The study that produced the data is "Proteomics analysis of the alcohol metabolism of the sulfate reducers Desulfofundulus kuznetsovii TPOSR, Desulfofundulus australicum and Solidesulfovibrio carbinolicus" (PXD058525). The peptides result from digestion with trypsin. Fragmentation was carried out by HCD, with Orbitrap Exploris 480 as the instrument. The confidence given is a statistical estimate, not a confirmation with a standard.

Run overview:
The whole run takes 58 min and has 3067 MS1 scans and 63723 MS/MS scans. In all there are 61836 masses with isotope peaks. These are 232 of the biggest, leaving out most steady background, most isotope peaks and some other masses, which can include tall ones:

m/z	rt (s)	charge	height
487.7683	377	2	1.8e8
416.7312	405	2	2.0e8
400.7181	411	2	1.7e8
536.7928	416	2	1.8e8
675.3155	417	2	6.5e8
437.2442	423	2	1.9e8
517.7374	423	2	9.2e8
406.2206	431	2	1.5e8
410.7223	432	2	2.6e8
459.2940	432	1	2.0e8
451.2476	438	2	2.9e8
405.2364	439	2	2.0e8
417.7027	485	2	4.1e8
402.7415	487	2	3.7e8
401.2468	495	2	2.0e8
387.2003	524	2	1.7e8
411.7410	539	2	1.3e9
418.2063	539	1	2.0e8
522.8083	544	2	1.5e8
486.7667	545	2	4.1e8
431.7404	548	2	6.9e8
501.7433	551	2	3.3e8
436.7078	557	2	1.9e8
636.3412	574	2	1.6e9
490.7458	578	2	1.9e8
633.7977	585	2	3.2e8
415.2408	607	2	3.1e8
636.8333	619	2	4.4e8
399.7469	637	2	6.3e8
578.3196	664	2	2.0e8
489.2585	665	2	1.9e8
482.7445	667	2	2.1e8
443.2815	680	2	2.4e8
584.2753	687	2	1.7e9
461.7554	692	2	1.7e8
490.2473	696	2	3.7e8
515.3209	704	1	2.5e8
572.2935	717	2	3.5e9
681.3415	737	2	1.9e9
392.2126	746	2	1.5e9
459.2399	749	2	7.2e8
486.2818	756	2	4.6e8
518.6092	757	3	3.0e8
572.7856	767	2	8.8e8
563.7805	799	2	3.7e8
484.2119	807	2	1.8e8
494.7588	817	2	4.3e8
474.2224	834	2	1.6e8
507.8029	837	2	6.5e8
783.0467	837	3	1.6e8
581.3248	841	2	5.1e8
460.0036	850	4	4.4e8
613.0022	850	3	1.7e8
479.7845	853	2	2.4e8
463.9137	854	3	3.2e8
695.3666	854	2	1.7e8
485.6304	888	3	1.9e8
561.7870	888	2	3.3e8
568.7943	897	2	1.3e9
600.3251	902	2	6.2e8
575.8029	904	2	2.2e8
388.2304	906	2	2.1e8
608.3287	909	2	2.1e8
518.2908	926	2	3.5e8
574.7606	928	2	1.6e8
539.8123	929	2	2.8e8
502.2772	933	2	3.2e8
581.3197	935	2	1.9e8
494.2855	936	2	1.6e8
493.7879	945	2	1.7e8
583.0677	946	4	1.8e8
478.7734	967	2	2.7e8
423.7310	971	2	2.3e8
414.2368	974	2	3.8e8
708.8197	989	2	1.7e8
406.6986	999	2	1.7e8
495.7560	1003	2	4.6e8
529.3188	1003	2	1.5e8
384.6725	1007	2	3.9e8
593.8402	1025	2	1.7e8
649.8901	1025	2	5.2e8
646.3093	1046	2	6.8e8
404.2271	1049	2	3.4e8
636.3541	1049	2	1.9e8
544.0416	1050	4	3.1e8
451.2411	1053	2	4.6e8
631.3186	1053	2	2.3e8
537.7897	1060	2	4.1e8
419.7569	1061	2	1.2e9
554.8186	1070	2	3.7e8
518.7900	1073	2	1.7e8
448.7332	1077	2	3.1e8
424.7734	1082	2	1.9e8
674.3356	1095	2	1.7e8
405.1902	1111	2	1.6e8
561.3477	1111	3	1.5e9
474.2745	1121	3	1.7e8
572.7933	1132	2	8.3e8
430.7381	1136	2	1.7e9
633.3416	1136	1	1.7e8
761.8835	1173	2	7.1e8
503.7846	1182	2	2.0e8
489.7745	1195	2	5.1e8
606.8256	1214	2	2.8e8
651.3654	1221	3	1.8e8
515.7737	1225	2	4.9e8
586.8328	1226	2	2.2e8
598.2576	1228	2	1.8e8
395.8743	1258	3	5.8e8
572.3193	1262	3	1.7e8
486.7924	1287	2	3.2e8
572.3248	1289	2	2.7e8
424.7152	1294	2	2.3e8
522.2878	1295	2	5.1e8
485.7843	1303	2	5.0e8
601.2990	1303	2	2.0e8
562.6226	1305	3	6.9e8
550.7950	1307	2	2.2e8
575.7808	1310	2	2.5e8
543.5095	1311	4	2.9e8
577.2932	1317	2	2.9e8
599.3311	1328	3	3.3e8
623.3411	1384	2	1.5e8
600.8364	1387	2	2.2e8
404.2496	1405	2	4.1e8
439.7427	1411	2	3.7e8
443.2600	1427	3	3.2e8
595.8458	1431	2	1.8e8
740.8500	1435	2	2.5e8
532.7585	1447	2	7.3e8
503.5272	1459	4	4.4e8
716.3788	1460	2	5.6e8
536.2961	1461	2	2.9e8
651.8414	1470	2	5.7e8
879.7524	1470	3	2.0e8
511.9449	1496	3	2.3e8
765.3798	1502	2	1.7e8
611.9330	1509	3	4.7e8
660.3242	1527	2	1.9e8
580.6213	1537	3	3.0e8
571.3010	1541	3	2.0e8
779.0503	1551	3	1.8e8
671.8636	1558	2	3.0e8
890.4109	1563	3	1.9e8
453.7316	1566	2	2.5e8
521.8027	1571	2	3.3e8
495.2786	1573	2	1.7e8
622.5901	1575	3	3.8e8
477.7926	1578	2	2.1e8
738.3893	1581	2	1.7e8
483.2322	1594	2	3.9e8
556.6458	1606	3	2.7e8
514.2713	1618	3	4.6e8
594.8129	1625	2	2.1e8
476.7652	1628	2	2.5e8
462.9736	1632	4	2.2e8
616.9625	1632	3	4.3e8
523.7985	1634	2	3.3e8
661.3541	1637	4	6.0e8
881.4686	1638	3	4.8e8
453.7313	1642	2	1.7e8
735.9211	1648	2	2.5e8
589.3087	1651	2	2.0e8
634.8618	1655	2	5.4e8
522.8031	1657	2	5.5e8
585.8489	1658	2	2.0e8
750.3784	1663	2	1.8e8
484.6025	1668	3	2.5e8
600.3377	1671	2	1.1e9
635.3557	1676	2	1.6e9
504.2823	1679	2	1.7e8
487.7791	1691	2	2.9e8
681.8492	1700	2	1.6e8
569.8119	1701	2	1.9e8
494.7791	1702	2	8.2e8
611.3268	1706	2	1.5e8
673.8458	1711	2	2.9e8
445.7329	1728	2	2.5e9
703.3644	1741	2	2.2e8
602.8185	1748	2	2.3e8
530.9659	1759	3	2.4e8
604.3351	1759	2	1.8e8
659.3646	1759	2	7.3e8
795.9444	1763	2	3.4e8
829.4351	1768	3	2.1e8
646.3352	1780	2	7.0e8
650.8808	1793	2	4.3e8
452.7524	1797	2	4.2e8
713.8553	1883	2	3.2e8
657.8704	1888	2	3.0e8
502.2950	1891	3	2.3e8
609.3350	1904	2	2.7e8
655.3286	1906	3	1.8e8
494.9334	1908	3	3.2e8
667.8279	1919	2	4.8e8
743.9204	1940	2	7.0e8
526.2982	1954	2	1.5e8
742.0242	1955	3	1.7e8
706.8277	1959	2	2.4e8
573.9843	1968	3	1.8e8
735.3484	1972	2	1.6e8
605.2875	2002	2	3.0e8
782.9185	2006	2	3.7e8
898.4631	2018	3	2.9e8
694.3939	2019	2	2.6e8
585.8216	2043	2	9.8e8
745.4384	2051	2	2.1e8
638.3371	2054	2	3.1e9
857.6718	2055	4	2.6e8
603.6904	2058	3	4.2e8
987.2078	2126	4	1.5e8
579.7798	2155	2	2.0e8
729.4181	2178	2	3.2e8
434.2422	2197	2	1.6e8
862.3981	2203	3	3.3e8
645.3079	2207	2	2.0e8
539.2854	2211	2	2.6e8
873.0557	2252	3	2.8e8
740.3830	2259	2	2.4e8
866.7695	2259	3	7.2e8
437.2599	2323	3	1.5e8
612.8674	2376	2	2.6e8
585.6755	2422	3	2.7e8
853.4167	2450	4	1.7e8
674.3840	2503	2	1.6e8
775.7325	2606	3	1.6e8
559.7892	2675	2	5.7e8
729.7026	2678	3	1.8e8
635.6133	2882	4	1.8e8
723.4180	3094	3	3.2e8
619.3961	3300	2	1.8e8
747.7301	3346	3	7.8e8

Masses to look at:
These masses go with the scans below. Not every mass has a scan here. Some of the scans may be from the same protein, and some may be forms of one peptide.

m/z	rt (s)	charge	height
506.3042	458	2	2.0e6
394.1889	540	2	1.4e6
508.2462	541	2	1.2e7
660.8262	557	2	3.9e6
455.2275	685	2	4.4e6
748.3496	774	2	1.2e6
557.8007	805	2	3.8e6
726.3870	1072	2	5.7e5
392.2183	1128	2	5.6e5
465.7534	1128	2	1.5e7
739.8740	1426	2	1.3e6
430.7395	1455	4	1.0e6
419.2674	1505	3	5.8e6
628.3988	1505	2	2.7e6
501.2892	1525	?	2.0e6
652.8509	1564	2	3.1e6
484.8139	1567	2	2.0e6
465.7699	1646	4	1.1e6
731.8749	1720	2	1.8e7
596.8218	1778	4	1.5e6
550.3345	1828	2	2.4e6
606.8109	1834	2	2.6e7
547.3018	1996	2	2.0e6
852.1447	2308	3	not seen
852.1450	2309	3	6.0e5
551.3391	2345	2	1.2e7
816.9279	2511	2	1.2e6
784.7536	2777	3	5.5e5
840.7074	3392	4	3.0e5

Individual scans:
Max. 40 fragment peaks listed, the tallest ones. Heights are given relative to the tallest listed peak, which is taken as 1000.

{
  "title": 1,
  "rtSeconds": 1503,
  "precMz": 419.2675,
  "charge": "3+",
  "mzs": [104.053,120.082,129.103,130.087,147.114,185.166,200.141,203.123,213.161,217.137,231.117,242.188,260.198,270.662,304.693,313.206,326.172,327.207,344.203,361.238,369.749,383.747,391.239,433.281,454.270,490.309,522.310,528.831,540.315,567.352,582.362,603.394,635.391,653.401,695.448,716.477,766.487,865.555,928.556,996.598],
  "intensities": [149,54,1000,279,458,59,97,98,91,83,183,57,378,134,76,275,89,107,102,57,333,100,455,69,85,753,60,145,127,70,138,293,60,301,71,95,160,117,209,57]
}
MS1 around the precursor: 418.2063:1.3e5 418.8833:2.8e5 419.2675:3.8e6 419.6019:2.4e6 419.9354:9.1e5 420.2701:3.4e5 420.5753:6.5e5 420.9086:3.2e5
Identified fragments:
y1 +K	147.11
y2 +L	260.20
y3 +M	391.24
y4 +V	490.31
y5 +L	603.39
y6 +L	716.48
y8 +PD	928.56
y9²⁺ +K	528.83
b2 +AK	200.14
b5 +KPD	540.32
b5²⁺	270.66
b6 +L	653.40
b6²⁺	327.21
b7 +L	766.49
b7²⁺	383.75
b8 +V	865.56
b8²⁺	433.28
b9 +M	996.60
y1-H2O	129.10
y1-NH3	130.09
y2-H2O	242.19
b5-H2O	522.31
b6-H2O	635.39
internal LV-CO	185.17
internal VM-CO	203.12
internal LV	213.16
internal VM	231.12
internal PDL	326.17
internal LVM	344.20
internal KPDL	454.27
Imm-M	104.05
Matches:
  AKKPDLLVMLK, 0.99
Source protein: Short-chain dehydrogenase (C3Y92_01135, A0A4P6HGP2, Solidesulfovibrio carbinolicus)

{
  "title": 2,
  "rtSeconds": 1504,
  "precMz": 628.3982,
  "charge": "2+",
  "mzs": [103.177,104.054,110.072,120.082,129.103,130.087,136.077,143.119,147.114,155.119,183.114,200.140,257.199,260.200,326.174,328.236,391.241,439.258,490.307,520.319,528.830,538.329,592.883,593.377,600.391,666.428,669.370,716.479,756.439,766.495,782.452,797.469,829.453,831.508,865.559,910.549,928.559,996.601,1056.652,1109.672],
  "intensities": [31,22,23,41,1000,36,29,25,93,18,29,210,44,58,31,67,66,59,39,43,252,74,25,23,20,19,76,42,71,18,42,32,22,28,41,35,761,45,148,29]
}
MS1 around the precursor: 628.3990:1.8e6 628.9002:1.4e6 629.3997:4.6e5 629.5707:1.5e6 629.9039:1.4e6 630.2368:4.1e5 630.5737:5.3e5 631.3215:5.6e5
Same neutral mass as scan 1, at another charge and at about the same time. Recurring here: that scan's b9, y1, y2, y3, y4, y6, y8 and y9²⁺.
Identified fragments:
y1 +K	147.11
y2 +L	260.20
y3 +M	391.24
y4 +V	490.31
y6 +LL	716.48
y7 +D	831.51
y8 +P	928.56
y9 +K	1056.65
y9²⁺	528.83
y10²⁺ +K	592.88
b2 +AK	200.14
b3 +K	328.24
b7	766.50
b8 +V	865.56
b9 +M	996.60
b10 +L	1109.67
y1-H2O	129.10
y1-NH3	130.09
y8-H2O	910.55
y9-NH3²⁺	520.32
b2-NH3	183.11
internal KK	257.20
internal PDL	326.17
internal PDLL	439.26
internal PDLLV	538.33
internal PDLLVM	669.37
Imm-M	104.05
Matches:
  AKKPDLLVMLK, 0.99
Source protein: Short-chain dehydrogenase (C3Y92_01135, A0A4P6HGP2, Solidesulfovibrio carbinolicus)

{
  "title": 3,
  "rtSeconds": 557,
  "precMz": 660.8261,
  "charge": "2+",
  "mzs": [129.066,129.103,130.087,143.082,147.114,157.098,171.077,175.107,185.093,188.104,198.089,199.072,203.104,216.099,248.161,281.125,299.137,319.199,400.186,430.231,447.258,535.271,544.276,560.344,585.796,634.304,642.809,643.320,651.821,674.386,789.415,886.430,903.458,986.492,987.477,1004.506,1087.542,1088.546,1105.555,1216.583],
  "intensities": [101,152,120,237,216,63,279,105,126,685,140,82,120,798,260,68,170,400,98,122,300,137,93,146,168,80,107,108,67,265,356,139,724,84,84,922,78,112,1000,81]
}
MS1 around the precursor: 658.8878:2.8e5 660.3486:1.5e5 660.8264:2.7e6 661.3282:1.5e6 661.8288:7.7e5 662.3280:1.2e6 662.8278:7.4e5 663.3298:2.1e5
Identified fragments:
y1 +K	147.11
y2 +T	248.16
y3 +A	319.20
y4 +Q	447.26
y5 +L	560.34
y6 +N	674.39
y7 +D	789.42
y8 +N	903.46
y9 +T	1004.51
y10 +T	1105.56
b2 +NT	216.10
y1-H2O	129.10
y1-NH3	130.09
y4-NH3	430.23
y8-NH3	886.43
y9-H2O	986.49
y9-NH3	987.48
y10-H2O	1087.54
y10-H2O²⁺	544.28
b2-H2O	198.09
b2-NH3	199.07
b3-H2O	299.14
b4-H2O	400.19
a2	188.10
precursor-H2O²⁺	651.82
internal TT-CO	175.11
internal TT-H2O	185.09
internal TT	203.10
Matches:
  NTTTNDNLQATK, 0.99
Source protein: Short-chain dehydrogenase (C3Y92_01135, A0A4P6HGP2, Solidesulfovibrio carbinolicus)

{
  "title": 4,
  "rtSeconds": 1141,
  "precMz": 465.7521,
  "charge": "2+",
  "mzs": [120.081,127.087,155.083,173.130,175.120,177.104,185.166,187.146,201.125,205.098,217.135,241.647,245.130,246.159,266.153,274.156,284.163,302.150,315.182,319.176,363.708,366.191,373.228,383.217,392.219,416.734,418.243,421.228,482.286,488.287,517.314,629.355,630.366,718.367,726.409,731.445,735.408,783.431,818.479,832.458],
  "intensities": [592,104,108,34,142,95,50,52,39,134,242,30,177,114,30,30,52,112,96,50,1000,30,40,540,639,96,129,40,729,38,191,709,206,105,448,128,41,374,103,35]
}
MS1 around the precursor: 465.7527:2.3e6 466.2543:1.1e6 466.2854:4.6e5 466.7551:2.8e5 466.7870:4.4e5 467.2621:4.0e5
Identified fragments:
y1 +R	175.12
y2 +A	246.16
y3 +H	383.22
y4 +V	482.29
y4²⁺	241.65
y5 +F	629.36
y5²⁺	315.18
y6 +P	726.41
y6²⁺	363.71
y7 +G	783.43
y7²⁺	392.22
b2 +FG	205.10
b3 +P	302.15
y3-NH3	366.19
a2	177.10
a3	274.16
internal GP-CO	127.09
internal GP	155.08
internal PF-CO	217.14
internal PF	245.13
Imm-F	120.08
Matches:
  FGPFVHAR, 0.99
Source protein: (4Fe-4S)-binding protein (C3Y92_04245, A0A4V0YQJ2, Solidesulfovibrio carbinolicus)

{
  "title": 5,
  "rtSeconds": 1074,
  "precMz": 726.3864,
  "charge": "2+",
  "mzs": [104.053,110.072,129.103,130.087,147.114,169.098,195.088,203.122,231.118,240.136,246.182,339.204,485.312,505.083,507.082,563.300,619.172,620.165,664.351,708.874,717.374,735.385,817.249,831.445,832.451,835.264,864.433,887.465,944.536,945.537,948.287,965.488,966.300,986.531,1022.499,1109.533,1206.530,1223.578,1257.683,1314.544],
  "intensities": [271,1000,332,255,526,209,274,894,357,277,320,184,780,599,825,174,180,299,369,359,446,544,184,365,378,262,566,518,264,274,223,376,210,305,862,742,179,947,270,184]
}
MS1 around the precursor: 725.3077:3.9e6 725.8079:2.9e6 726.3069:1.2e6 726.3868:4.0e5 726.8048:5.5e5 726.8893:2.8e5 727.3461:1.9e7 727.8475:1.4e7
Identified fragments:
y9	887.47
y10 +V	986.53
y13 +GTI	1257.68
b2 +GH	195.09
precursor-H2O²⁺	717.37
Imm-H	110.07
Matches:
  GHGTIVGLTSPAGER, 0.60
  other, 0.40
Source protein: Short-chain dehydrogenase (C3Y92_01135, A0A4P6HGP2, Solidesulfovibrio carbinolicus), if the peptide is right

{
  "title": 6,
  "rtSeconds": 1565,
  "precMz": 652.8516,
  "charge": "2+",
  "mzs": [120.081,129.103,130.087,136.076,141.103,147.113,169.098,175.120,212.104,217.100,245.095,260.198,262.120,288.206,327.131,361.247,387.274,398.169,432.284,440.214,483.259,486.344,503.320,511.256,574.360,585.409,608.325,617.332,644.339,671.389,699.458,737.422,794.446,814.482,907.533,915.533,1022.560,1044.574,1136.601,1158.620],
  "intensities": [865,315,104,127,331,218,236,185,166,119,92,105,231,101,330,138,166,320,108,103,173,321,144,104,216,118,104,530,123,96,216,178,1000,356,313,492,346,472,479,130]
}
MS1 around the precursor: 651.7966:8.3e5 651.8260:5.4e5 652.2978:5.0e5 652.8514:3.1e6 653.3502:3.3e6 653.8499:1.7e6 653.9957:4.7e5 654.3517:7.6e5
Identified fragments:
y1 +K	147.11
y2 +L	260.20
y3 +T	361.25
y4 +A	432.28
y5 +A	503.32
y6 +A	574.36
y7 +Y	737.42
y8 +G	794.45
y9 +L	907.53
y10 +D	1022.56
y11 +N	1136.60
y12²⁺ +P	617.33
b2 +AP	169.10
b4 +ND	398.17
b5 +L	511.26
y1-H2O	129.10
y1-NH3	130.09
y12-H2O²⁺	608.33
a2	141.10
a5	483.26
precursor-NH3²⁺	644.34
internal PN	212.10
internal PND	327.13
internal PNDL	440.21
Imm-Y	136.08
Matches:
  APNDLGYAAATLK, 0.99
Source protein: Short-chain dehydrogenase (C3Y92_01135, A0A4P6HGP2, Solidesulfovibrio carbinolicus)

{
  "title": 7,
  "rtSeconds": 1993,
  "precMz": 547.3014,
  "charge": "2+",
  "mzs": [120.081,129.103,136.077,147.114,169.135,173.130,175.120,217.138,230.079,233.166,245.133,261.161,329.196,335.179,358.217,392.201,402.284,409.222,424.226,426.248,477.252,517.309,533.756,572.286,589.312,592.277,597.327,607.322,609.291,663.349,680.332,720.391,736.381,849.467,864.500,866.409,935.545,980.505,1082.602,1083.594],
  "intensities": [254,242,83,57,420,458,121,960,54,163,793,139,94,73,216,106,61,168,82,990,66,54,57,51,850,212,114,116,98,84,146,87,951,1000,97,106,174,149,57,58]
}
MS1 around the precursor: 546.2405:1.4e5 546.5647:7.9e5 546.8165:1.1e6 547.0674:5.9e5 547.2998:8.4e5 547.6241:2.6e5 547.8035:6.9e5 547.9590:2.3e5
Identified fragments:
y1 +R	175.12
y3 +PG	329.20
y4 +P	426.25
y5 +Y	589.31
y6 +F	736.38
y7 +L	849.47
y8 +M	980.51
b2 +IM	245.13
b3 +L	358.22
y4-NH3	409.22
y5-NH3	572.29
a2	217.14
internal LF-CO	233.17
internal LF	261.16
internal MLF	392.20
internal LFY	424.23
Imm-F	120.08
Imm-Y	136.08
Matches:
  IMLFYPPGR, 0.99
Source protein: Short-chain dehydrogenase (C3Y92_01135, A0A4P6HGP2, Solidesulfovibrio carbinolicus)
Likely co-fragmented peptide: SLNNQFASFIDKVR/3 at m/z 546.96, with y3 402.28, y4 517.31, y7 864.50, y9 1082.60

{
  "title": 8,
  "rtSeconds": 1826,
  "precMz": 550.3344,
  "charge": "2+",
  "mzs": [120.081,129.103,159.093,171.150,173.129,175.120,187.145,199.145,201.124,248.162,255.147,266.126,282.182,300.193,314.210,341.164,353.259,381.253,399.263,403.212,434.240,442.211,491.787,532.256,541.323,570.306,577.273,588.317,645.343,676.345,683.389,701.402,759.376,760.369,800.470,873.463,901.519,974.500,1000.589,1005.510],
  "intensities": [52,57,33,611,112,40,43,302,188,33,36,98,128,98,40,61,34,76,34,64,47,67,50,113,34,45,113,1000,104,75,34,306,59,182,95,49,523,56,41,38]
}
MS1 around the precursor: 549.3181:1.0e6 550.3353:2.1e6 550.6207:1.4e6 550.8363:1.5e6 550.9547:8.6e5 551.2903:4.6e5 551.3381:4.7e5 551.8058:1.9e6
Identified fragments:
y2 +TK	248.16
y3 +W	434.24
y5 +PG	588.32
y6 +I	701.40
y7 +V	800.47
y8 +T	901.52
y9 +V	1000.59
b2 +VV	199.15
b3 +T	300.19
b4 +V	399.26
y1-H2O	129.10
y5-H2O	570.31
y6-H2O	683.39
y9-H2O²⁺	491.79
b3-H2O	282.18
b4-H2O	381.25
a2	171.15
precursor-H2O²⁺	541.32
internal VT-CO	173.13
internal VT	201.12
internal TVI	314.21
internal PGW	341.16
internal PGWT	442.21
Imm-W	159.09
Matches:
  VVTVIPGWTK, 0.99
Source protein: Short-chain dehydrogenase (C3Y92_01135, A0A4P6HGP2, Solidesulfovibrio carbinolicus)
Likely co-fragmented peptide: HQPDVVTLDIEMPR/3 at m/z 550.62, with y1 175.12, b2 266.13, y3 403.21, y4 532.26, b5 577.27, y5 645.34, b6 676.35, y6 760.37, y8 974.50, b9 1005.51

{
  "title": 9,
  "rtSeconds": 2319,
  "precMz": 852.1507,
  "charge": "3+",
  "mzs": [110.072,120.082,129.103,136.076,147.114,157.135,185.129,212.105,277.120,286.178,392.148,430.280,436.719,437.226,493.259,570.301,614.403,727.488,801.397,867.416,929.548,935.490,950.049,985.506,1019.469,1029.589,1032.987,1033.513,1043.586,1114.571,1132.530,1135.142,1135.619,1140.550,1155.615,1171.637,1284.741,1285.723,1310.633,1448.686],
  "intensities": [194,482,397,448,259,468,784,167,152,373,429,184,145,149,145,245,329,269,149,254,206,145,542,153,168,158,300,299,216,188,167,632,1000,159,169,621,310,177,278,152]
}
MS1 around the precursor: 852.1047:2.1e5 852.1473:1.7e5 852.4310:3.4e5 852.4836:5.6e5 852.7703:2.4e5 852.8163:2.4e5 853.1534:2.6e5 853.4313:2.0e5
Identified fragments:
y4	430.28
y6 +AL	614.40
y7 +I	727.49
y9 +SD	929.55
y10 +N	1043.59
y13 +LGA	1284.74
y19²⁺	950.05
b2 +AL	185.13
b3 +T	286.18
b12-H2O²⁺	570.30
a2	157.14
Imm-H	110.07
Matches:
  ALTPDGTPPHVAILGANSDIALALAR, 0.90
Source protein: Short-chain dehydrogenase (C3Y92_01135, A0A4P6HGP2, Solidesulfovibrio carbinolicus)

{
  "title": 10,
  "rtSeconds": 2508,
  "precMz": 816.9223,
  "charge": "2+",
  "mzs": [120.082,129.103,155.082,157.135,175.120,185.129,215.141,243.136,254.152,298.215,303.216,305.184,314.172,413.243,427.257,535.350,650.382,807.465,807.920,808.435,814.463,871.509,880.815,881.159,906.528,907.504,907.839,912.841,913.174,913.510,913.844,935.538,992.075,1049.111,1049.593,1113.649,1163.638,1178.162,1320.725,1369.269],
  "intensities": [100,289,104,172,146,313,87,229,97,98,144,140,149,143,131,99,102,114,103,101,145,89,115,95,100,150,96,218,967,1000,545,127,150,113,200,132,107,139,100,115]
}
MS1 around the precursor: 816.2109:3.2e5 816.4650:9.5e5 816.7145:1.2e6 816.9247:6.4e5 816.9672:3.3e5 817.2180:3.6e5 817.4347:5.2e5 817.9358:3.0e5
Identified fragments: no ion series assigned
Matches: unknown

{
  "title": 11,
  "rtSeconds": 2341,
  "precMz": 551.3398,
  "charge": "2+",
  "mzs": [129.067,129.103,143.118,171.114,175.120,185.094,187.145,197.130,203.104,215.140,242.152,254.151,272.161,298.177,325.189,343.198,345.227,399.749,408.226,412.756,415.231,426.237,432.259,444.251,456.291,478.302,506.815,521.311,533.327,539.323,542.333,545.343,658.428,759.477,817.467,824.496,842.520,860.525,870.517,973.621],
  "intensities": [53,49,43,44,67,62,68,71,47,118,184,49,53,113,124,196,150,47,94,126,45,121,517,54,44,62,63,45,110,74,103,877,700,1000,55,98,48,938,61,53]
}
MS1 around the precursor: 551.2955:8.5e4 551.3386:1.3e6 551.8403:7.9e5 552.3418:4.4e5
Identified fragments:
y1 +R	175.12
y3 +GL	345.23
y4 +S	432.26
y5 +L	545.34
y6 +L	658.43
y7 +T	759.48
y8 +T	860.53
b2 +AG	129.07
b3 +L	242.15
b4 +T	343.20
b5 +T	444.25
y4-NH3	415.23
y8-H2O	842.52
y9-H2O²⁺	478.30
y10-H2O²⁺	506.82
b4-H2O	325.19
b5-H2O	426.24
b6-H2O	539.32
precursor-H2O²⁺	542.33
internal GL-CO	143.12
internal GL	171.11
internal TT-H2O	185.09
internal LT-CO	187.15
internal LT-H2O	197.13
internal TT	203.10
internal LT	215.14
internal GLT-H2O	254.15
internal GLT	272.16
Matches:
  AGLTTLLSGLR, 0.99
Source protein: Short-chain dehydrogenase (C3Y92_01135, A0A4P6HGP2, Solidesulfovibrio carbinolicus)

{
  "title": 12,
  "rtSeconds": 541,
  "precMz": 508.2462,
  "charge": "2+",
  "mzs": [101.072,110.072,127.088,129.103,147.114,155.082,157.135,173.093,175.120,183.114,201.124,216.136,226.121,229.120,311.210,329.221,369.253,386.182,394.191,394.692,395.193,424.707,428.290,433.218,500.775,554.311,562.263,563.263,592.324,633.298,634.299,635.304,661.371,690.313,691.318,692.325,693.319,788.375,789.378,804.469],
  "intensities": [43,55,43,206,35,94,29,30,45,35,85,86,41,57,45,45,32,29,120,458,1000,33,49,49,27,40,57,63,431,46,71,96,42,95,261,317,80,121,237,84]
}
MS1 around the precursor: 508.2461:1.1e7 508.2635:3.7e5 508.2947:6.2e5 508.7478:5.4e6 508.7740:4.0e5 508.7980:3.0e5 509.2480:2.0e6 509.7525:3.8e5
Identified fragments:
y1 +R	175.12
y4 +NSG	433.22
y5 +E	562.26
y6 +A	633.30
y7 +G	690.31
y8²⁺ +P	394.19
b2 +LD	229.12
a2	201.12
Matches:
  LDPGAENSGR, 0.90
Source protein: (4Fe-4S)-binding protein (C3Y92_04245, A0A4V0YQJ2, Solidesulfovibrio carbinolicus)

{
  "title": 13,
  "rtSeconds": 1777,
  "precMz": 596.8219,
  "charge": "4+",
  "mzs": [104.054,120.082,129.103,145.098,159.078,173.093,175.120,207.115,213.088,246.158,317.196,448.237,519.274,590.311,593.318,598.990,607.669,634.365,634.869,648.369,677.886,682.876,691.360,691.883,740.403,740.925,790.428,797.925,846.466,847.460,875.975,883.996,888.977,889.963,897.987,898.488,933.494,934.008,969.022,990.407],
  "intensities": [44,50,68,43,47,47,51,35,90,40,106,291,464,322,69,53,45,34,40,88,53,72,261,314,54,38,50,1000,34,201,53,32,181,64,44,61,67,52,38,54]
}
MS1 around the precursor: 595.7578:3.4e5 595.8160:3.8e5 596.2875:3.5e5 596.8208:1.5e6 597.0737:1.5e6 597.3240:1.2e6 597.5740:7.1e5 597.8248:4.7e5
Identified fragments:
y1 +R	175.12
y2 +A	246.16
y3 +A	317.20
y4 +M	448.24
y5 +A	519.27
y6 +A	590.31
y7 +T	691.36
y8 +V	790.43
b12²⁺	648.37
b13²⁺ +S	691.88
b15²⁺ +PD	797.93
b16²⁺ +V	847.46
b17²⁺ +T	897.99
b17³⁺	598.99
b18²⁺ +A	933.49
b19²⁺ +A	969.02
b13-H2O²⁺	682.88
b17-H2O²⁺	888.98
a2	159.08
internal TA-CO	145.10
internal TA	173.09
internal PD	213.09
Imm-M	104.05
b17²⁺ 13C	898.49
Matches:
  DAGRPIVGRLPYSPDVTAAMAAR, 0.99
Source protein: (4Fe-4S)-binding protein (C3Y92_04245, A0A4V0YQJ2, Solidesulfovibrio carbinolicus)

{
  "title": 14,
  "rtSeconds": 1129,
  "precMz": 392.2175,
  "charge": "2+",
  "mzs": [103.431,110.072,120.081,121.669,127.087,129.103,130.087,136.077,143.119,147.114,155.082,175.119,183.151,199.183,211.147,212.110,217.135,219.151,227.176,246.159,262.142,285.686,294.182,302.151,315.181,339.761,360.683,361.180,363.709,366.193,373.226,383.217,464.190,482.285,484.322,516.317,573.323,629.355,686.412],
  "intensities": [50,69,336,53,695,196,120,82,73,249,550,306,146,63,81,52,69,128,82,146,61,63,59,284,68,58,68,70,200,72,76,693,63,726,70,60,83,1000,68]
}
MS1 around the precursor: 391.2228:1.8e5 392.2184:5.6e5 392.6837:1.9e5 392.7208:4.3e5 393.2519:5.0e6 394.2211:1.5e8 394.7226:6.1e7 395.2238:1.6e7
Relative to scan 4, the neutral mass is about 147.07 Da lighter. The two peak together, so the shorter may have broken off the longer in the ion source. The peaks in common include scan 4's y1, y2, y3, y4, y5, y5²⁺ and y6²⁺. Moved by the same mass: scan 4's b3 to 155.08 (b2 here).
Identified fragments:
y1 +R	175.12
y2 +A	246.16
y3 +H	383.22
y4 +V	482.29
y5 +F	629.36
y5²⁺	315.18
y6²⁺ +P	363.71
b2 +GP	155.08
b3 +F	302.15
y3-NH3	366.19
a2	127.09
Imm-H	110.07
Imm-F	120.08
Matches:
  GPFVHAR, 0.99
Source protein: (4Fe-4S)-binding protein (C3Y92_04245, A0A4V0YQJ2, Solidesulfovibrio carbinolicus)

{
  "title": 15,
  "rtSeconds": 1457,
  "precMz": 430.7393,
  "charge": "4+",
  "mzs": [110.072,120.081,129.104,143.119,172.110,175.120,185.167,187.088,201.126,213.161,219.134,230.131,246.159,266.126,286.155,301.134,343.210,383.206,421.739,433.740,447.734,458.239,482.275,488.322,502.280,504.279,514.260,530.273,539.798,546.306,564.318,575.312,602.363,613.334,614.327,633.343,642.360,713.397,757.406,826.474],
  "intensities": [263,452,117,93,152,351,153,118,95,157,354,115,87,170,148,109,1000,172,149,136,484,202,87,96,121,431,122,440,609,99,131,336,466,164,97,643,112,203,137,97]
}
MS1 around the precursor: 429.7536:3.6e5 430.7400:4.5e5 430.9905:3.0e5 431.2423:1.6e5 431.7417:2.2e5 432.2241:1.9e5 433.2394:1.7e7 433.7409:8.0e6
Identified fragments:
y1 +R	175.12
y2 +A	246.16
y3 +P	343.21
y3²⁺	172.11
y4 +D	458.24
y6 +AI	642.36
y7 +A	713.40
y8 +L	826.47
y9²⁺ +H	482.28
y11²⁺ +AG	546.31
b2 +RE	286.16
b3 +P	383.21
b4 +F	530.27
b7 +VAG	757.41
b8²⁺ +H	447.73
b9²⁺ +L	504.28
b10²⁺ +A	539.80
b11²⁺ +A	575.31
y10-NH3²⁺	502.28
internal AGH	266.13
Imm-H	110.07
Imm-F	120.08
Matches:
  REPFVAGHLAAIDPAR, 0.99
Source protein: (4Fe-4S)-binding protein (C3Y92_04245, A0A4V0YQJ2, Solidesulfovibrio carbinolicus)

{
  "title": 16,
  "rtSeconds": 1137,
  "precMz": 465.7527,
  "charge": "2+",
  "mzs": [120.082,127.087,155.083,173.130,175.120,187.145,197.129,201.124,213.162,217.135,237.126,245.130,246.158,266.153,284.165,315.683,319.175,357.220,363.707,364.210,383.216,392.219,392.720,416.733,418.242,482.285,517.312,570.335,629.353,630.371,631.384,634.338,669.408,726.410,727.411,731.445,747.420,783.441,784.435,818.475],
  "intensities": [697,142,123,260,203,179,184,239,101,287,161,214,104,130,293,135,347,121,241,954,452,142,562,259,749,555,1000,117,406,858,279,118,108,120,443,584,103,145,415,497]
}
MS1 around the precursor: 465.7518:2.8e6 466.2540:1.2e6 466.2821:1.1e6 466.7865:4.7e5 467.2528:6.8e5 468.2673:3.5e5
The same precursor as scan 4 and at about the same time. Shared peaks include that scan's y2, y3, y4, y5, y6, y6²⁺, y7 and y7²⁺.
Identified fragments:
y1 +R	175.12
y2 +A	246.16
y3 +H	383.22
y4 +V	482.29
y5 +F	629.35
y6 +P	726.41
y6²⁺	363.71
y7 +G	783.44
y7²⁺	392.22
Imm-F	120.08
Matches:
  FGPFVHAR, 0.99
Source protein: (4Fe-4S)-binding protein (C3Y92_04245, A0A4V0YQJ2, Solidesulfovibrio carbinolicus)

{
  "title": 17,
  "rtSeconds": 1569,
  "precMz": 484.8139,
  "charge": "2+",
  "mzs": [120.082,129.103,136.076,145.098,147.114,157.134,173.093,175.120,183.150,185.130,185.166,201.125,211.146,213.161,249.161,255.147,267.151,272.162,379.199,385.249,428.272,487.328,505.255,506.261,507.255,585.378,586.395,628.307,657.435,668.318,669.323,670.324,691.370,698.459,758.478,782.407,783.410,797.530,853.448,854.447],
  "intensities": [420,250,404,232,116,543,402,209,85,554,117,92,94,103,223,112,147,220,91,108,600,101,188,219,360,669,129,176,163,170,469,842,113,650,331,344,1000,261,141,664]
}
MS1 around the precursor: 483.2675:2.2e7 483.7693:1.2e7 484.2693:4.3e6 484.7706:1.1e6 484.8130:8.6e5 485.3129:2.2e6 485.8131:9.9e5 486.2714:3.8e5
Identified fragments:
y1 +K	147.11
y4 +LLN	487.33
y5 +V	586.40
y6 +A	657.44
y7 +T	758.48
y8²⁺ +P	428.27
b2 +LP	211.15
y1-H2O	129.10
a2	183.15
Matches:
  LPTAVLLNK, 0.90
Source protein: (4Fe-4S)-binding protein (C3Y92_04245, A0A4V0YQJ2, Solidesulfovibrio carbinolicus)

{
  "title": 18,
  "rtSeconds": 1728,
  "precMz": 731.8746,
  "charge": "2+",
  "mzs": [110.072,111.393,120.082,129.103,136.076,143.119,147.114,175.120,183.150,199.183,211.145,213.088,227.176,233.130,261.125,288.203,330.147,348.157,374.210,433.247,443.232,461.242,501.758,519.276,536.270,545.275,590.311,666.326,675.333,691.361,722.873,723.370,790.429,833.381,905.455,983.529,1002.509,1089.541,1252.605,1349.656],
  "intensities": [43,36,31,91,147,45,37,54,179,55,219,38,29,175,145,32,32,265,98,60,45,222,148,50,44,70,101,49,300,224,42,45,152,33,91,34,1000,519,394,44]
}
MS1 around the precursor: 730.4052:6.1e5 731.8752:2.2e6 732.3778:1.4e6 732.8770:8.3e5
Relative to scan 13, this peptide measures about 921.52 Da lighter. The peaks in common include scan 13's y1, y5, y6, y7 and y8.
Identified fragments:
y1 +R	175.12
y5	519.28
y6 +A	590.31
y7 +T	691.36
y8 +V	790.43
y9 +D	905.46
y10 +P	1002.51
y10²⁺	501.76
y11 +S	1089.54
y11²⁺	545.28
y12 +Y	1252.61
y13 +P	1349.66
y13²⁺	675.33
b2 +LP	211.15
b3 +Y	374.21
b4 +S	461.24
y11-H2O²⁺	536.27
y13-H2O²⁺	666.33
b4-H2O	443.23
a2	183.15
a4	433.25
precursor-H2O²⁺	722.87
internal PD	213.09
internal PY-CO	233.13
internal PY	261.13
internal PYS-H2O	330.15
internal PYS	348.16
Imm-Y	136.08
precursor-H2O²⁺ 13C	723.37
Matches:
  LPYSPDVTAAMAAR, 0.99
Source protein: (4Fe-4S)-binding protein (C3Y92_04245, A0A4V0YQJ2, Solidesulfovibrio carbinolicus)

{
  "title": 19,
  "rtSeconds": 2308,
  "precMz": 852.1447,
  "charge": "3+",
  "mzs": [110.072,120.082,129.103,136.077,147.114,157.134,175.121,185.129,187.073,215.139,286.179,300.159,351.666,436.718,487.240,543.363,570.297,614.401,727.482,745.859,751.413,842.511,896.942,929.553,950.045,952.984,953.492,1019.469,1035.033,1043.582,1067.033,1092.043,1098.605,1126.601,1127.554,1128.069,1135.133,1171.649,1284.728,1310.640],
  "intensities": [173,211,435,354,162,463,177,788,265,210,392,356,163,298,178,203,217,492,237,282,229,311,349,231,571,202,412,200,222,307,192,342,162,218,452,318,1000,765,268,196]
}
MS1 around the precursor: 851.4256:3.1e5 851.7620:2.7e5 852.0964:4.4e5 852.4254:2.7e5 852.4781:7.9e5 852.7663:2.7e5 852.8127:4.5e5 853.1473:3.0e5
Same precursor as scan 9 and at about the same time. Shared peaks include scan 9's b2, b3, y6, y7, y9, y10, y13 and y19²⁺.
Identified fragments:
y1 +R	175.12
y5	543.36
y6 +A	614.40
y7 +I	727.48
y8 +D	842.51
y9 +S	929.55
y10 +N	1043.58
y12 +GA	1171.65
y13 +L	1284.73
y19²⁺	950.05
y23²⁺	1135.13
b2 +AL	185.13
b3 +T	286.18
b23²⁺	1098.61
y23-NH3²⁺	1126.60
b12-H2O²⁺	570.30
a2	157.13
internal LT	215.14
internal DIA	300.16
Imm-H	110.07
Matches:
  ALTPDGTPPHVAILGANSDIALALAR, 0.99
Source protein: Short-chain dehydrogenase (C3Y92_01135, A0A4P6HGP2, Solidesulfovibrio carbinolicus)

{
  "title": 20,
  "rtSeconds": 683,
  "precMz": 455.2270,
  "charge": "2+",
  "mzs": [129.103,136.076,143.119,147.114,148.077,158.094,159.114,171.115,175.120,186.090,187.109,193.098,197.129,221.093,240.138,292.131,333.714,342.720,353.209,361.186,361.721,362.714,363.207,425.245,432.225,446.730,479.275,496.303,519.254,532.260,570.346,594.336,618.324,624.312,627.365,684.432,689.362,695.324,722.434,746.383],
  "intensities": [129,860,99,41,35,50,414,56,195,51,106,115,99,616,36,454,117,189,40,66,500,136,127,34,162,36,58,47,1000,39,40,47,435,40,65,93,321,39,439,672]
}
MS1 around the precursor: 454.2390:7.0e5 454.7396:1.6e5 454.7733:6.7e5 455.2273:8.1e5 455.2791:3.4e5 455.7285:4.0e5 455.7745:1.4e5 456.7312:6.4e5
Identified fragments:
y1 +R	175.12
y3 +AD	361.19
y4 +A	432.23
y5 +S	519.25
y6 +V	618.32
y7 +A	689.36
y8 +G	746.38
b2 +YG	221.09
b3 +A	292.13
y1-NH3	158.09
a2	193.10
internal AV-CO	143.12
internal VS-CO	159.11
internal AV	171.12
internal VS	187.11
Imm-Y	136.08
Matches:
  YGAVSAADR, 0.99
Source protein: (4Fe-4S)-binding protein (C3Y92_04245, A0A4V0YQJ2, Solidesulfovibrio carbinolicus)

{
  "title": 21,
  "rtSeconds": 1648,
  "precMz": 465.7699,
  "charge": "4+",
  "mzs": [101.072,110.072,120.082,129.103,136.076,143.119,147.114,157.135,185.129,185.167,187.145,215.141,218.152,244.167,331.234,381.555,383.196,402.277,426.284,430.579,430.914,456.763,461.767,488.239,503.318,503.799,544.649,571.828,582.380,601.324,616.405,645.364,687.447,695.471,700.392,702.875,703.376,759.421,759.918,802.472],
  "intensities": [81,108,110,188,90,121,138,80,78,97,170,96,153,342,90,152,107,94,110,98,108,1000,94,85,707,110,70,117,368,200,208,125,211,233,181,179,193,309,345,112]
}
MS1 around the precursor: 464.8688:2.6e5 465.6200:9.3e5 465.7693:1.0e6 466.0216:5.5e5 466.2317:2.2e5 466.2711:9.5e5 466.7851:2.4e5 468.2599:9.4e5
Identified fragments:
y9²⁺	571.83
y9³⁺	381.56
y10²⁺ +F	645.36
y10³⁺	430.58
y11²⁺ +D	702.88
y12²⁺ +L	759.42
Imm-H	110.07
Imm-F	120.08
Imm-Y	136.08
y10³⁺ 13C	430.91
y11²⁺ 13C	703.38
y12²⁺ 13C	759.92
Matches:
  KTLLDFHLRPSYITR, 0.90
Source protein: Short-chain dehydrogenase (C3Y92_01135, A0A4P6HGP2, Solidesulfovibrio carbinolicus)

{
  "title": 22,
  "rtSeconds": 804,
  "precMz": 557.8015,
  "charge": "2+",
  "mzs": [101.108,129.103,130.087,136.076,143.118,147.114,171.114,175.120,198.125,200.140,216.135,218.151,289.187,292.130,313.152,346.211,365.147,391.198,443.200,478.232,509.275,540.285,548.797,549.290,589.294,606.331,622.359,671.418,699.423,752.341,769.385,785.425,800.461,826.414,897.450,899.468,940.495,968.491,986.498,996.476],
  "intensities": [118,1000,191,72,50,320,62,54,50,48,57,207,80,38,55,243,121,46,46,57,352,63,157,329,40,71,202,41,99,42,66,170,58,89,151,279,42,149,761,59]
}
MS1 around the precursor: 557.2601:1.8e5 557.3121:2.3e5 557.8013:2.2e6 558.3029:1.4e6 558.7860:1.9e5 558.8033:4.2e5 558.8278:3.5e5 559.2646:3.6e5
Identified fragments:
y1 +K	147.11
y2 +A	218.15
y3 +A	289.19
y4 +G	346.21
y5 +Y	509.28
y6 +L	622.36
y7 +Y	785.43
y8 +N	899.47
y9 +S	986.50
b2 +KS	216.14
b5 +NYL	606.33
b6 +Y	769.39
b7 +G	826.41
b8 +A	897.45
b9 +A	968.49
y1-H2O	129.10
y1-NH3	130.09
y2-H2O	200.14
b2-H2O	198.13
b3-NH3	313.15
a1	101.11
a9	940.50
precursor-H2O²⁺	548.80
precursor-NH3²⁺	549.29
internal YGA	292.13
internal SNY	365.15
internal NYL	391.20
internal SNYL	478.23
Imm-Y	136.08
Matches:
  KSNYLYGAAK, 0.99
Source protein: Short-chain dehydrogenase (C3Y92_01135, A0A4P6HGP2, Solidesulfovibrio carbinolicus)

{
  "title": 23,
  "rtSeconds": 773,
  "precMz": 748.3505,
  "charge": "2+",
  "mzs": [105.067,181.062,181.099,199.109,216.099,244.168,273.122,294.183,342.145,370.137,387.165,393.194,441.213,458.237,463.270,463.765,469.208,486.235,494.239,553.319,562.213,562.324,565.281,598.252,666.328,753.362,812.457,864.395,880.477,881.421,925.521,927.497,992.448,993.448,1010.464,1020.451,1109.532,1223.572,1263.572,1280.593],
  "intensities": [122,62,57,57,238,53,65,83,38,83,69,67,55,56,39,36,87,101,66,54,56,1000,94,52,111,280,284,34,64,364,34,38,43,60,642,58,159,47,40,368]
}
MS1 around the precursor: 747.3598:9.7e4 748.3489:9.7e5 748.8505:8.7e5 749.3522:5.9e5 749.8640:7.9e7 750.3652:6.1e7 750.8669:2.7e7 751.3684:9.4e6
Identified fragments:
y3 +SMR	393.19
y4 +T	494.24
y5 +A	565.28
y6 +T	666.33
y7 +S	753.36
y8 +Q	881.42
y8²⁺	441.21
y9 +E	1010.46
y10 +V	1109.53
y11 +N	1223.57
y12 +G	1280.59
b2 +SQ	216.10
b3 +G	273.12
b4 +N	387.17
b5 +V	486.24
y8-NH3	864.40
y9-H2O	992.45
y9-NH3	993.45
y12-NH3	1263.57
b4-NH3	370.14
b5-NH3	469.21
b6-NH3	598.25
a5	458.24
Matches:
  SQGNVEQSTATSMR, 0.99
Source protein: Short-chain dehydrogenase (C3Y92_01135, A0A4P6HGP2, Solidesulfovibrio carbinolicus)

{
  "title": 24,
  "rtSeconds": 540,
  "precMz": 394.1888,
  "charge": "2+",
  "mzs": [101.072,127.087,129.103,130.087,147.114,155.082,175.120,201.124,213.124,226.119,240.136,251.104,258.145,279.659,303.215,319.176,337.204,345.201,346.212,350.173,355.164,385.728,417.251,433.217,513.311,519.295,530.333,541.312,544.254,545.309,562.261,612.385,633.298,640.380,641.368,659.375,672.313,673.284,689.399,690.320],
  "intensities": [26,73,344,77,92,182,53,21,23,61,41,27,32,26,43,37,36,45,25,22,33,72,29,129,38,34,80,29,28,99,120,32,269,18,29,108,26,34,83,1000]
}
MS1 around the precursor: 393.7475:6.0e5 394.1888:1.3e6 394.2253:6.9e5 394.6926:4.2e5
Relative to scan 12, this peptide measures about 228.11 Da lighter. The two peak together, so the shorter may have broken off the longer in the ion source. Shared peaks include scan 12's y1, y4, y5, y6 and y7.
Identified fragments:
y1 +R	175.12
y3 +SG	319.18
y4 +N	433.22
y5 +E	562.26
y6 +A	633.30
y7 +G	690.32
b2 +PG	155.08
b3 +A	226.12
b4 +E	355.16
y5-H2O	544.25
y7-H2O	672.31
a2	127.09
Matches:
  PGAENSGR, 0.99
Source protein: (4Fe-4S)-binding protein (C3Y92_04245, A0A4V0YQJ2, Solidesulfovibrio carbinolicus)

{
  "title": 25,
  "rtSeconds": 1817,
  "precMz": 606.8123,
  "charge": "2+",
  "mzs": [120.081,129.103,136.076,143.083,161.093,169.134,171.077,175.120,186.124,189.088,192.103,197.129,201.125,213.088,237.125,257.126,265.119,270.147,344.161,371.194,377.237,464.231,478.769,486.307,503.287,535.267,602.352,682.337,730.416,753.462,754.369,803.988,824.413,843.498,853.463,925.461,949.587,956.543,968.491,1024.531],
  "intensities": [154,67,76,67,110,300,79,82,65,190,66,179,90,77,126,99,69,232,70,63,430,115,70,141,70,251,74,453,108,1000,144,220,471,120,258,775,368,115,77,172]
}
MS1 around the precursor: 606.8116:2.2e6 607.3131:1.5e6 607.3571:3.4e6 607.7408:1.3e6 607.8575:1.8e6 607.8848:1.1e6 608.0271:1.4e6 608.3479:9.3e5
Identified fragments:
y1 +R	175.12
y4 +AMS	464.23
y5 +A	535.27
y6 +F	682.34
y8 +AA	824.41
y9 +T	925.46
y10 +V	1024.53
b2 +TS	189.09
b2-H2O	171.08
b3-H2O	270.15
b4-H2O	371.19
a2	161.09
internal AA	143.08
internal VT	201.13
Imm-F	120.08
Matches:
  TSVTAAFAAMSR, 0.99
Source protein: (4Fe-4S)-binding protein (C3Y92_04245, A0A4V0YQJ2, Solidesulfovibrio carbinolicus)

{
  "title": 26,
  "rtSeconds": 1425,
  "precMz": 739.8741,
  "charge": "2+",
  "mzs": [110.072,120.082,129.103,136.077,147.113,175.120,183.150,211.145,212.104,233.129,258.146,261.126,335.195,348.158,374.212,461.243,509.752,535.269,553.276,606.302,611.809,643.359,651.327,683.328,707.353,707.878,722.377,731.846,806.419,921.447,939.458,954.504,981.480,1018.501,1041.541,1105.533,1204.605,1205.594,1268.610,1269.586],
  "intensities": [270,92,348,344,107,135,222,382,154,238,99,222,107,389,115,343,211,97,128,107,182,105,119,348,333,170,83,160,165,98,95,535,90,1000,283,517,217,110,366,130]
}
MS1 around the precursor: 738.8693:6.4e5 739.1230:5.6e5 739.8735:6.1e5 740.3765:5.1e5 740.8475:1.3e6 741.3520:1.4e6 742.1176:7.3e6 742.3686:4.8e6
Against scan 18, this peptide measures about 16.00 Da heavier. The peaks in common include that scan's b2, b3, b4 and y1. Shifted by that mass: that scan's y5 to 535.27, y6 to 606.30, y7 to 707.35, y8 to 806.42, y9 to 921.45.
Identified fragments:
y1 +R	175.12
y5	535.27
y6 +A	606.30
y7 +T	707.35
y8 +V	806.42
y9 +D	921.45
y10 +P	1018.50
y10²⁺	509.75
y11 +S	1105.53
y11²⁺	553.28
y12 +Y	1268.61
y13²⁺ +P	683.33
b2 +LP	211.15
b3 +Y	374.21
b4 +S	461.24
y10-CH4SO	954.50
y11-CH4SO	1041.54
y12-CH4SO	1204.61
y13-CH4SO²⁺	651.33
a2	183.15
internal PY-CO	233.13
internal PY	261.13
internal PYS	348.16
Imm-Y	136.08
Matches:
  LPYSPDVTAAM[Oxidation]AAR, 0.99
Source protein: (4Fe-4S)-binding protein (C3Y92_04245, A0A4V0YQJ2, Solidesulfovibrio carbinolicus)

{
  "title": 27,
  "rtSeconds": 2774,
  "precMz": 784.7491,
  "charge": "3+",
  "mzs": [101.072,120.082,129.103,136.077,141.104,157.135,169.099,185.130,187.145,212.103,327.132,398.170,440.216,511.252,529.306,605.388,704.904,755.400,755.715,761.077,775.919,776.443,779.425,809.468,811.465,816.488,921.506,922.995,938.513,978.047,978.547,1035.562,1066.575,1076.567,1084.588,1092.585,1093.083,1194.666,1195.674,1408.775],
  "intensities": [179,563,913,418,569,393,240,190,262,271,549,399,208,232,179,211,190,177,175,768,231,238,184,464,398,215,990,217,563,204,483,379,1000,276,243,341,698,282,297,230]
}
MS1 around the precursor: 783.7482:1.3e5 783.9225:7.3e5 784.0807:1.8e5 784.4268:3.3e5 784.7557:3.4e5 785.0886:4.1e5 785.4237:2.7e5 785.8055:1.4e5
Against scan 6, this peptide measures about 1047.54 Da heavier. Shared peaks include scan 6's b2, b4 and b5. Moved by the same mass: scan 6's y1 to 1194.67 (y10 here).
Identified fragments:
y5	605.39
y7 +GF	809.47
y8 +E	938.51
y9 +Q	1066.58
y10 +K	1194.67
y12²⁺ +TL	704.90
y15²⁺ +AAA	811.47
y17²⁺ +GY	921.51
y18²⁺ +L	978.05
y19²⁺ +D	1035.56
y20²⁺ +N	1092.59
y21³⁺ +P	761.08
b2 +AP	169.10
b4 +ND	398.17
b5 +L	511.25
a2	141.10
internal PN	212.10
internal PND	327.13
internal PNDL	440.22
Imm-Q	101.07
Imm-F	120.08
Imm-Y	136.08
y20²⁺ 13C	1093.08
y10 13C	1195.67
Matches:
  APNDLGYAAATLKQEGFAVFLR, 0.90
Source protein: Short-chain dehydrogenase (C3Y92_01135, A0A4P6HGP2, Solidesulfovibrio carbinolicus)

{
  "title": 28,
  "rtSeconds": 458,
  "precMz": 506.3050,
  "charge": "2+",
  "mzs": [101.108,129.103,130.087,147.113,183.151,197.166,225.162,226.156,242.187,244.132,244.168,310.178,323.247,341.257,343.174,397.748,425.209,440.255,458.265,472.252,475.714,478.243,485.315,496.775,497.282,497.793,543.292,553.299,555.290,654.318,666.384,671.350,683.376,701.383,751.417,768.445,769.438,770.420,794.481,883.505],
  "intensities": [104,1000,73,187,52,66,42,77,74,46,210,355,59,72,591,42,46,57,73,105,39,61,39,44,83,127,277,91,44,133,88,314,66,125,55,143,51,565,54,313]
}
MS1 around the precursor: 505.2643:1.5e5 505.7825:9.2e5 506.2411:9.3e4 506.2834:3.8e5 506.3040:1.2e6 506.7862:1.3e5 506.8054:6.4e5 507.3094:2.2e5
Identified fragments:
y1 +K	147.11
y2 +P	244.17
y5 +GGN	472.25
y6 +A	543.29
y7 +Q	671.35
y8 +V	770.42
y9 +L	883.51
b2 +KL	242.19
b3 +V	341.26
b8	768.45
y1-H2O	129.10
y1-NH3	130.09
y2-H2O	226.16
y7-NH3	654.32
b2-NH3	225.16
b3-H2O	323.25
b8-NH3	751.42
a1	101.11
precursor-NH3²⁺	497.79
Matches:
  KLVQAGGNPK, 0.99
Source protein: Short-chain dehydrogenase (C3Y92_01135, A0A4P6HGP2, Solidesulfovibrio carbinolicus)

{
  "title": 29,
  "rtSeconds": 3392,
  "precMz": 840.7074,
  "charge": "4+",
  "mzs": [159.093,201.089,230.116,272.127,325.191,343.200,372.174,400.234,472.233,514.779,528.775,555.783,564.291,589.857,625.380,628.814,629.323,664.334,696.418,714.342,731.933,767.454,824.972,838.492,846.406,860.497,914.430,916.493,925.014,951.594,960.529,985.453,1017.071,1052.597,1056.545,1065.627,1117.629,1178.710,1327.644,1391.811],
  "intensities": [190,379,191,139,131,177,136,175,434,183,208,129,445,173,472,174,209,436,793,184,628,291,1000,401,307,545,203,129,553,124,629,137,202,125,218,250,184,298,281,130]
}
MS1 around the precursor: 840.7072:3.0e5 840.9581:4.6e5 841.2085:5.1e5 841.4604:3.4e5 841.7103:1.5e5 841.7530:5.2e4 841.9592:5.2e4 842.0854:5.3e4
Identified fragments:
y3 +PQR	400.23
y5 +PK	625.38
y6 +A	696.42
y7 +A	767.45
y8 +A	838.49
y9 +L	951.59
y10 +N	1065.63
y11 +L	1178.71
y11²⁺	589.86
y13 +NV	1391.81
y14²⁺ +A	731.93
y15²⁺ +W	824.97
y16²⁺ +A	860.50
y17²⁺ +E	925.01
y18²⁺ +A	960.53
y19²⁺ +L	1017.07
y20²⁺ +A	1052.60
b2 +QT	230.12
b3 +L	343.20
b8	846.41
b10 +PL	1056.55
b13 +AEA	1327.64
y17-NH3²⁺	916.49
b3-H2O	325.19
b6-H2O	714.34
internal AE	201.09
internal AEA	272.13
Imm-W	159.09
Matches:
  QTLPEYGGPLAEALAEAWANVLNLAAAPKPQR, 0.99
Source protein: (4Fe-4S)-binding protein (C3Y92_04245, A0A4V0YQJ2, Solidesulfovibrio carbinolicus)

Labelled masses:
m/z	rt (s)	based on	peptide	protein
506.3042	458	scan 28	KLVQAGGNPK	Short-chain dehydrogenase (A0A4P6HGP2)
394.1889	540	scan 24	PGAENSGR	(4Fe-4S)-binding protein (A0A4V0YQJ2)
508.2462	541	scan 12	LDPGAENSGR	(4Fe-4S)-binding protein (A0A4V0YQJ2)
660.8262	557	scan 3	NTTTNDNLQATK	Short-chain dehydrogenase (A0A4P6HGP2)
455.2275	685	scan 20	YGAVSAADR	(4Fe-4S)-binding protein (A0A4V0YQJ2)
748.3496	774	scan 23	SQGNVEQSTATSMR	Short-chain dehydrogenase (A0A4P6HGP2)
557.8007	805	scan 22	KSNYLYGAAK	Short-chain dehydrogenase (A0A4P6HGP2)
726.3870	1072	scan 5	GHGTIVGLTSPAGER (uncertain)	Short-chain dehydrogenase (A0A4P6HGP2), if the peptide is right
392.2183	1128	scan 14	GPFVHAR	(4Fe-4S)-binding protein (A0A4V0YQJ2)
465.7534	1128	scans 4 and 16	FGPFVHAR	(4Fe-4S)-binding protein (A0A4V0YQJ2)
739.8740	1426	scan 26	LPYSPDVTAAM[Oxidation]AAR	(4Fe-4S)-binding protein (A0A4V0YQJ2)
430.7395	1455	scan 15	REPFVAGHLAAIDPAR	(4Fe-4S)-binding protein (A0A4V0YQJ2)
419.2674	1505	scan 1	AKKPDLLVMLK	Short-chain dehydrogenase (A0A4P6HGP2)
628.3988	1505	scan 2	AKKPDLLVMLK	Short-chain dehydrogenase (A0A4P6HGP2)
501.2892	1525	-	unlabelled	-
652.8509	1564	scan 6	APNDLGYAAATLK	Short-chain dehydrogenase (A0A4P6HGP2)
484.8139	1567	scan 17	LPTAVLLNK	(4Fe-4S)-binding protein (A0A4V0YQJ2)
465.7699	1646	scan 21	KTLLDFHLRPSYITR	Short-chain dehydrogenase (A0A4P6HGP2)
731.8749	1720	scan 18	LPYSPDVTAAMAAR	(4Fe-4S)-binding protein (A0A4V0YQJ2)
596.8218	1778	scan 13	DAGRPIVGRLPYSPDVTAAMAAR	(4Fe-4S)-binding protein (A0A4V0YQJ2)
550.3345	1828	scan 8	VVTVIPGWTK	Short-chain dehydrogenase (A0A4P6HGP2)
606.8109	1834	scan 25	TSVTAAFAAMSR	(4Fe-4S)-binding protein (A0A4V0YQJ2)
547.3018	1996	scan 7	IMLFYPPGR	Short-chain dehydrogenase (A0A4P6HGP2)
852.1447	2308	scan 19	ALTPDGTPPHVAILGANSDIALALAR	Short-chain dehydrogenase (A0A4P6HGP2)
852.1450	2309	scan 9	ALTPDGTPPHVAILGANSDIALALAR	Short-chain dehydrogenase (A0A4P6HGP2)
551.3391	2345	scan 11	AGLTTLLSGLR	Short-chain dehydrogenase (A0A4P6HGP2)
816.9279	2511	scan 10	unlabelled	-
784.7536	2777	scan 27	APNDLGYAAATLKQEGFAVFLR	Short-chain dehydrogenase (A0A4P6HGP2)
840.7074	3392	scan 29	QTLPEYGGPLAEALAEAWANVLNLAAAPKPQR	(4Fe-4S)-binding protein (A0A4V0YQJ2)

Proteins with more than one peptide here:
- Scans 1, 2, 3, 6, 7, 8, 9, 11, 19, 21, 22, 23, 27 and 28: 12 peptides of Short-chain dehydrogenase (C3Y92_01135, A0A4P6HGP2, Solidesulfovibrio carbinolicus). These scans cover residues 4-12, 21-56, 101-111, 333-344, 438-462, 487-512, 637-657 and 667-676 of its 737 residues. Scan 5 may belong here too.
- Scans 4, 12, 13, 14, 15, 16, 17, 18, 20, 24, 25, 26 and 29: 11 peptides of (4Fe-4S)-binding protein (C3Y92_04245, A0A4V0YQJ2, Solidesulfovibrio carbinolicus). These scans cover residues 16-27, 52-67, 80-88, 130-147, 216-224 and 241-295 of its 298 residues.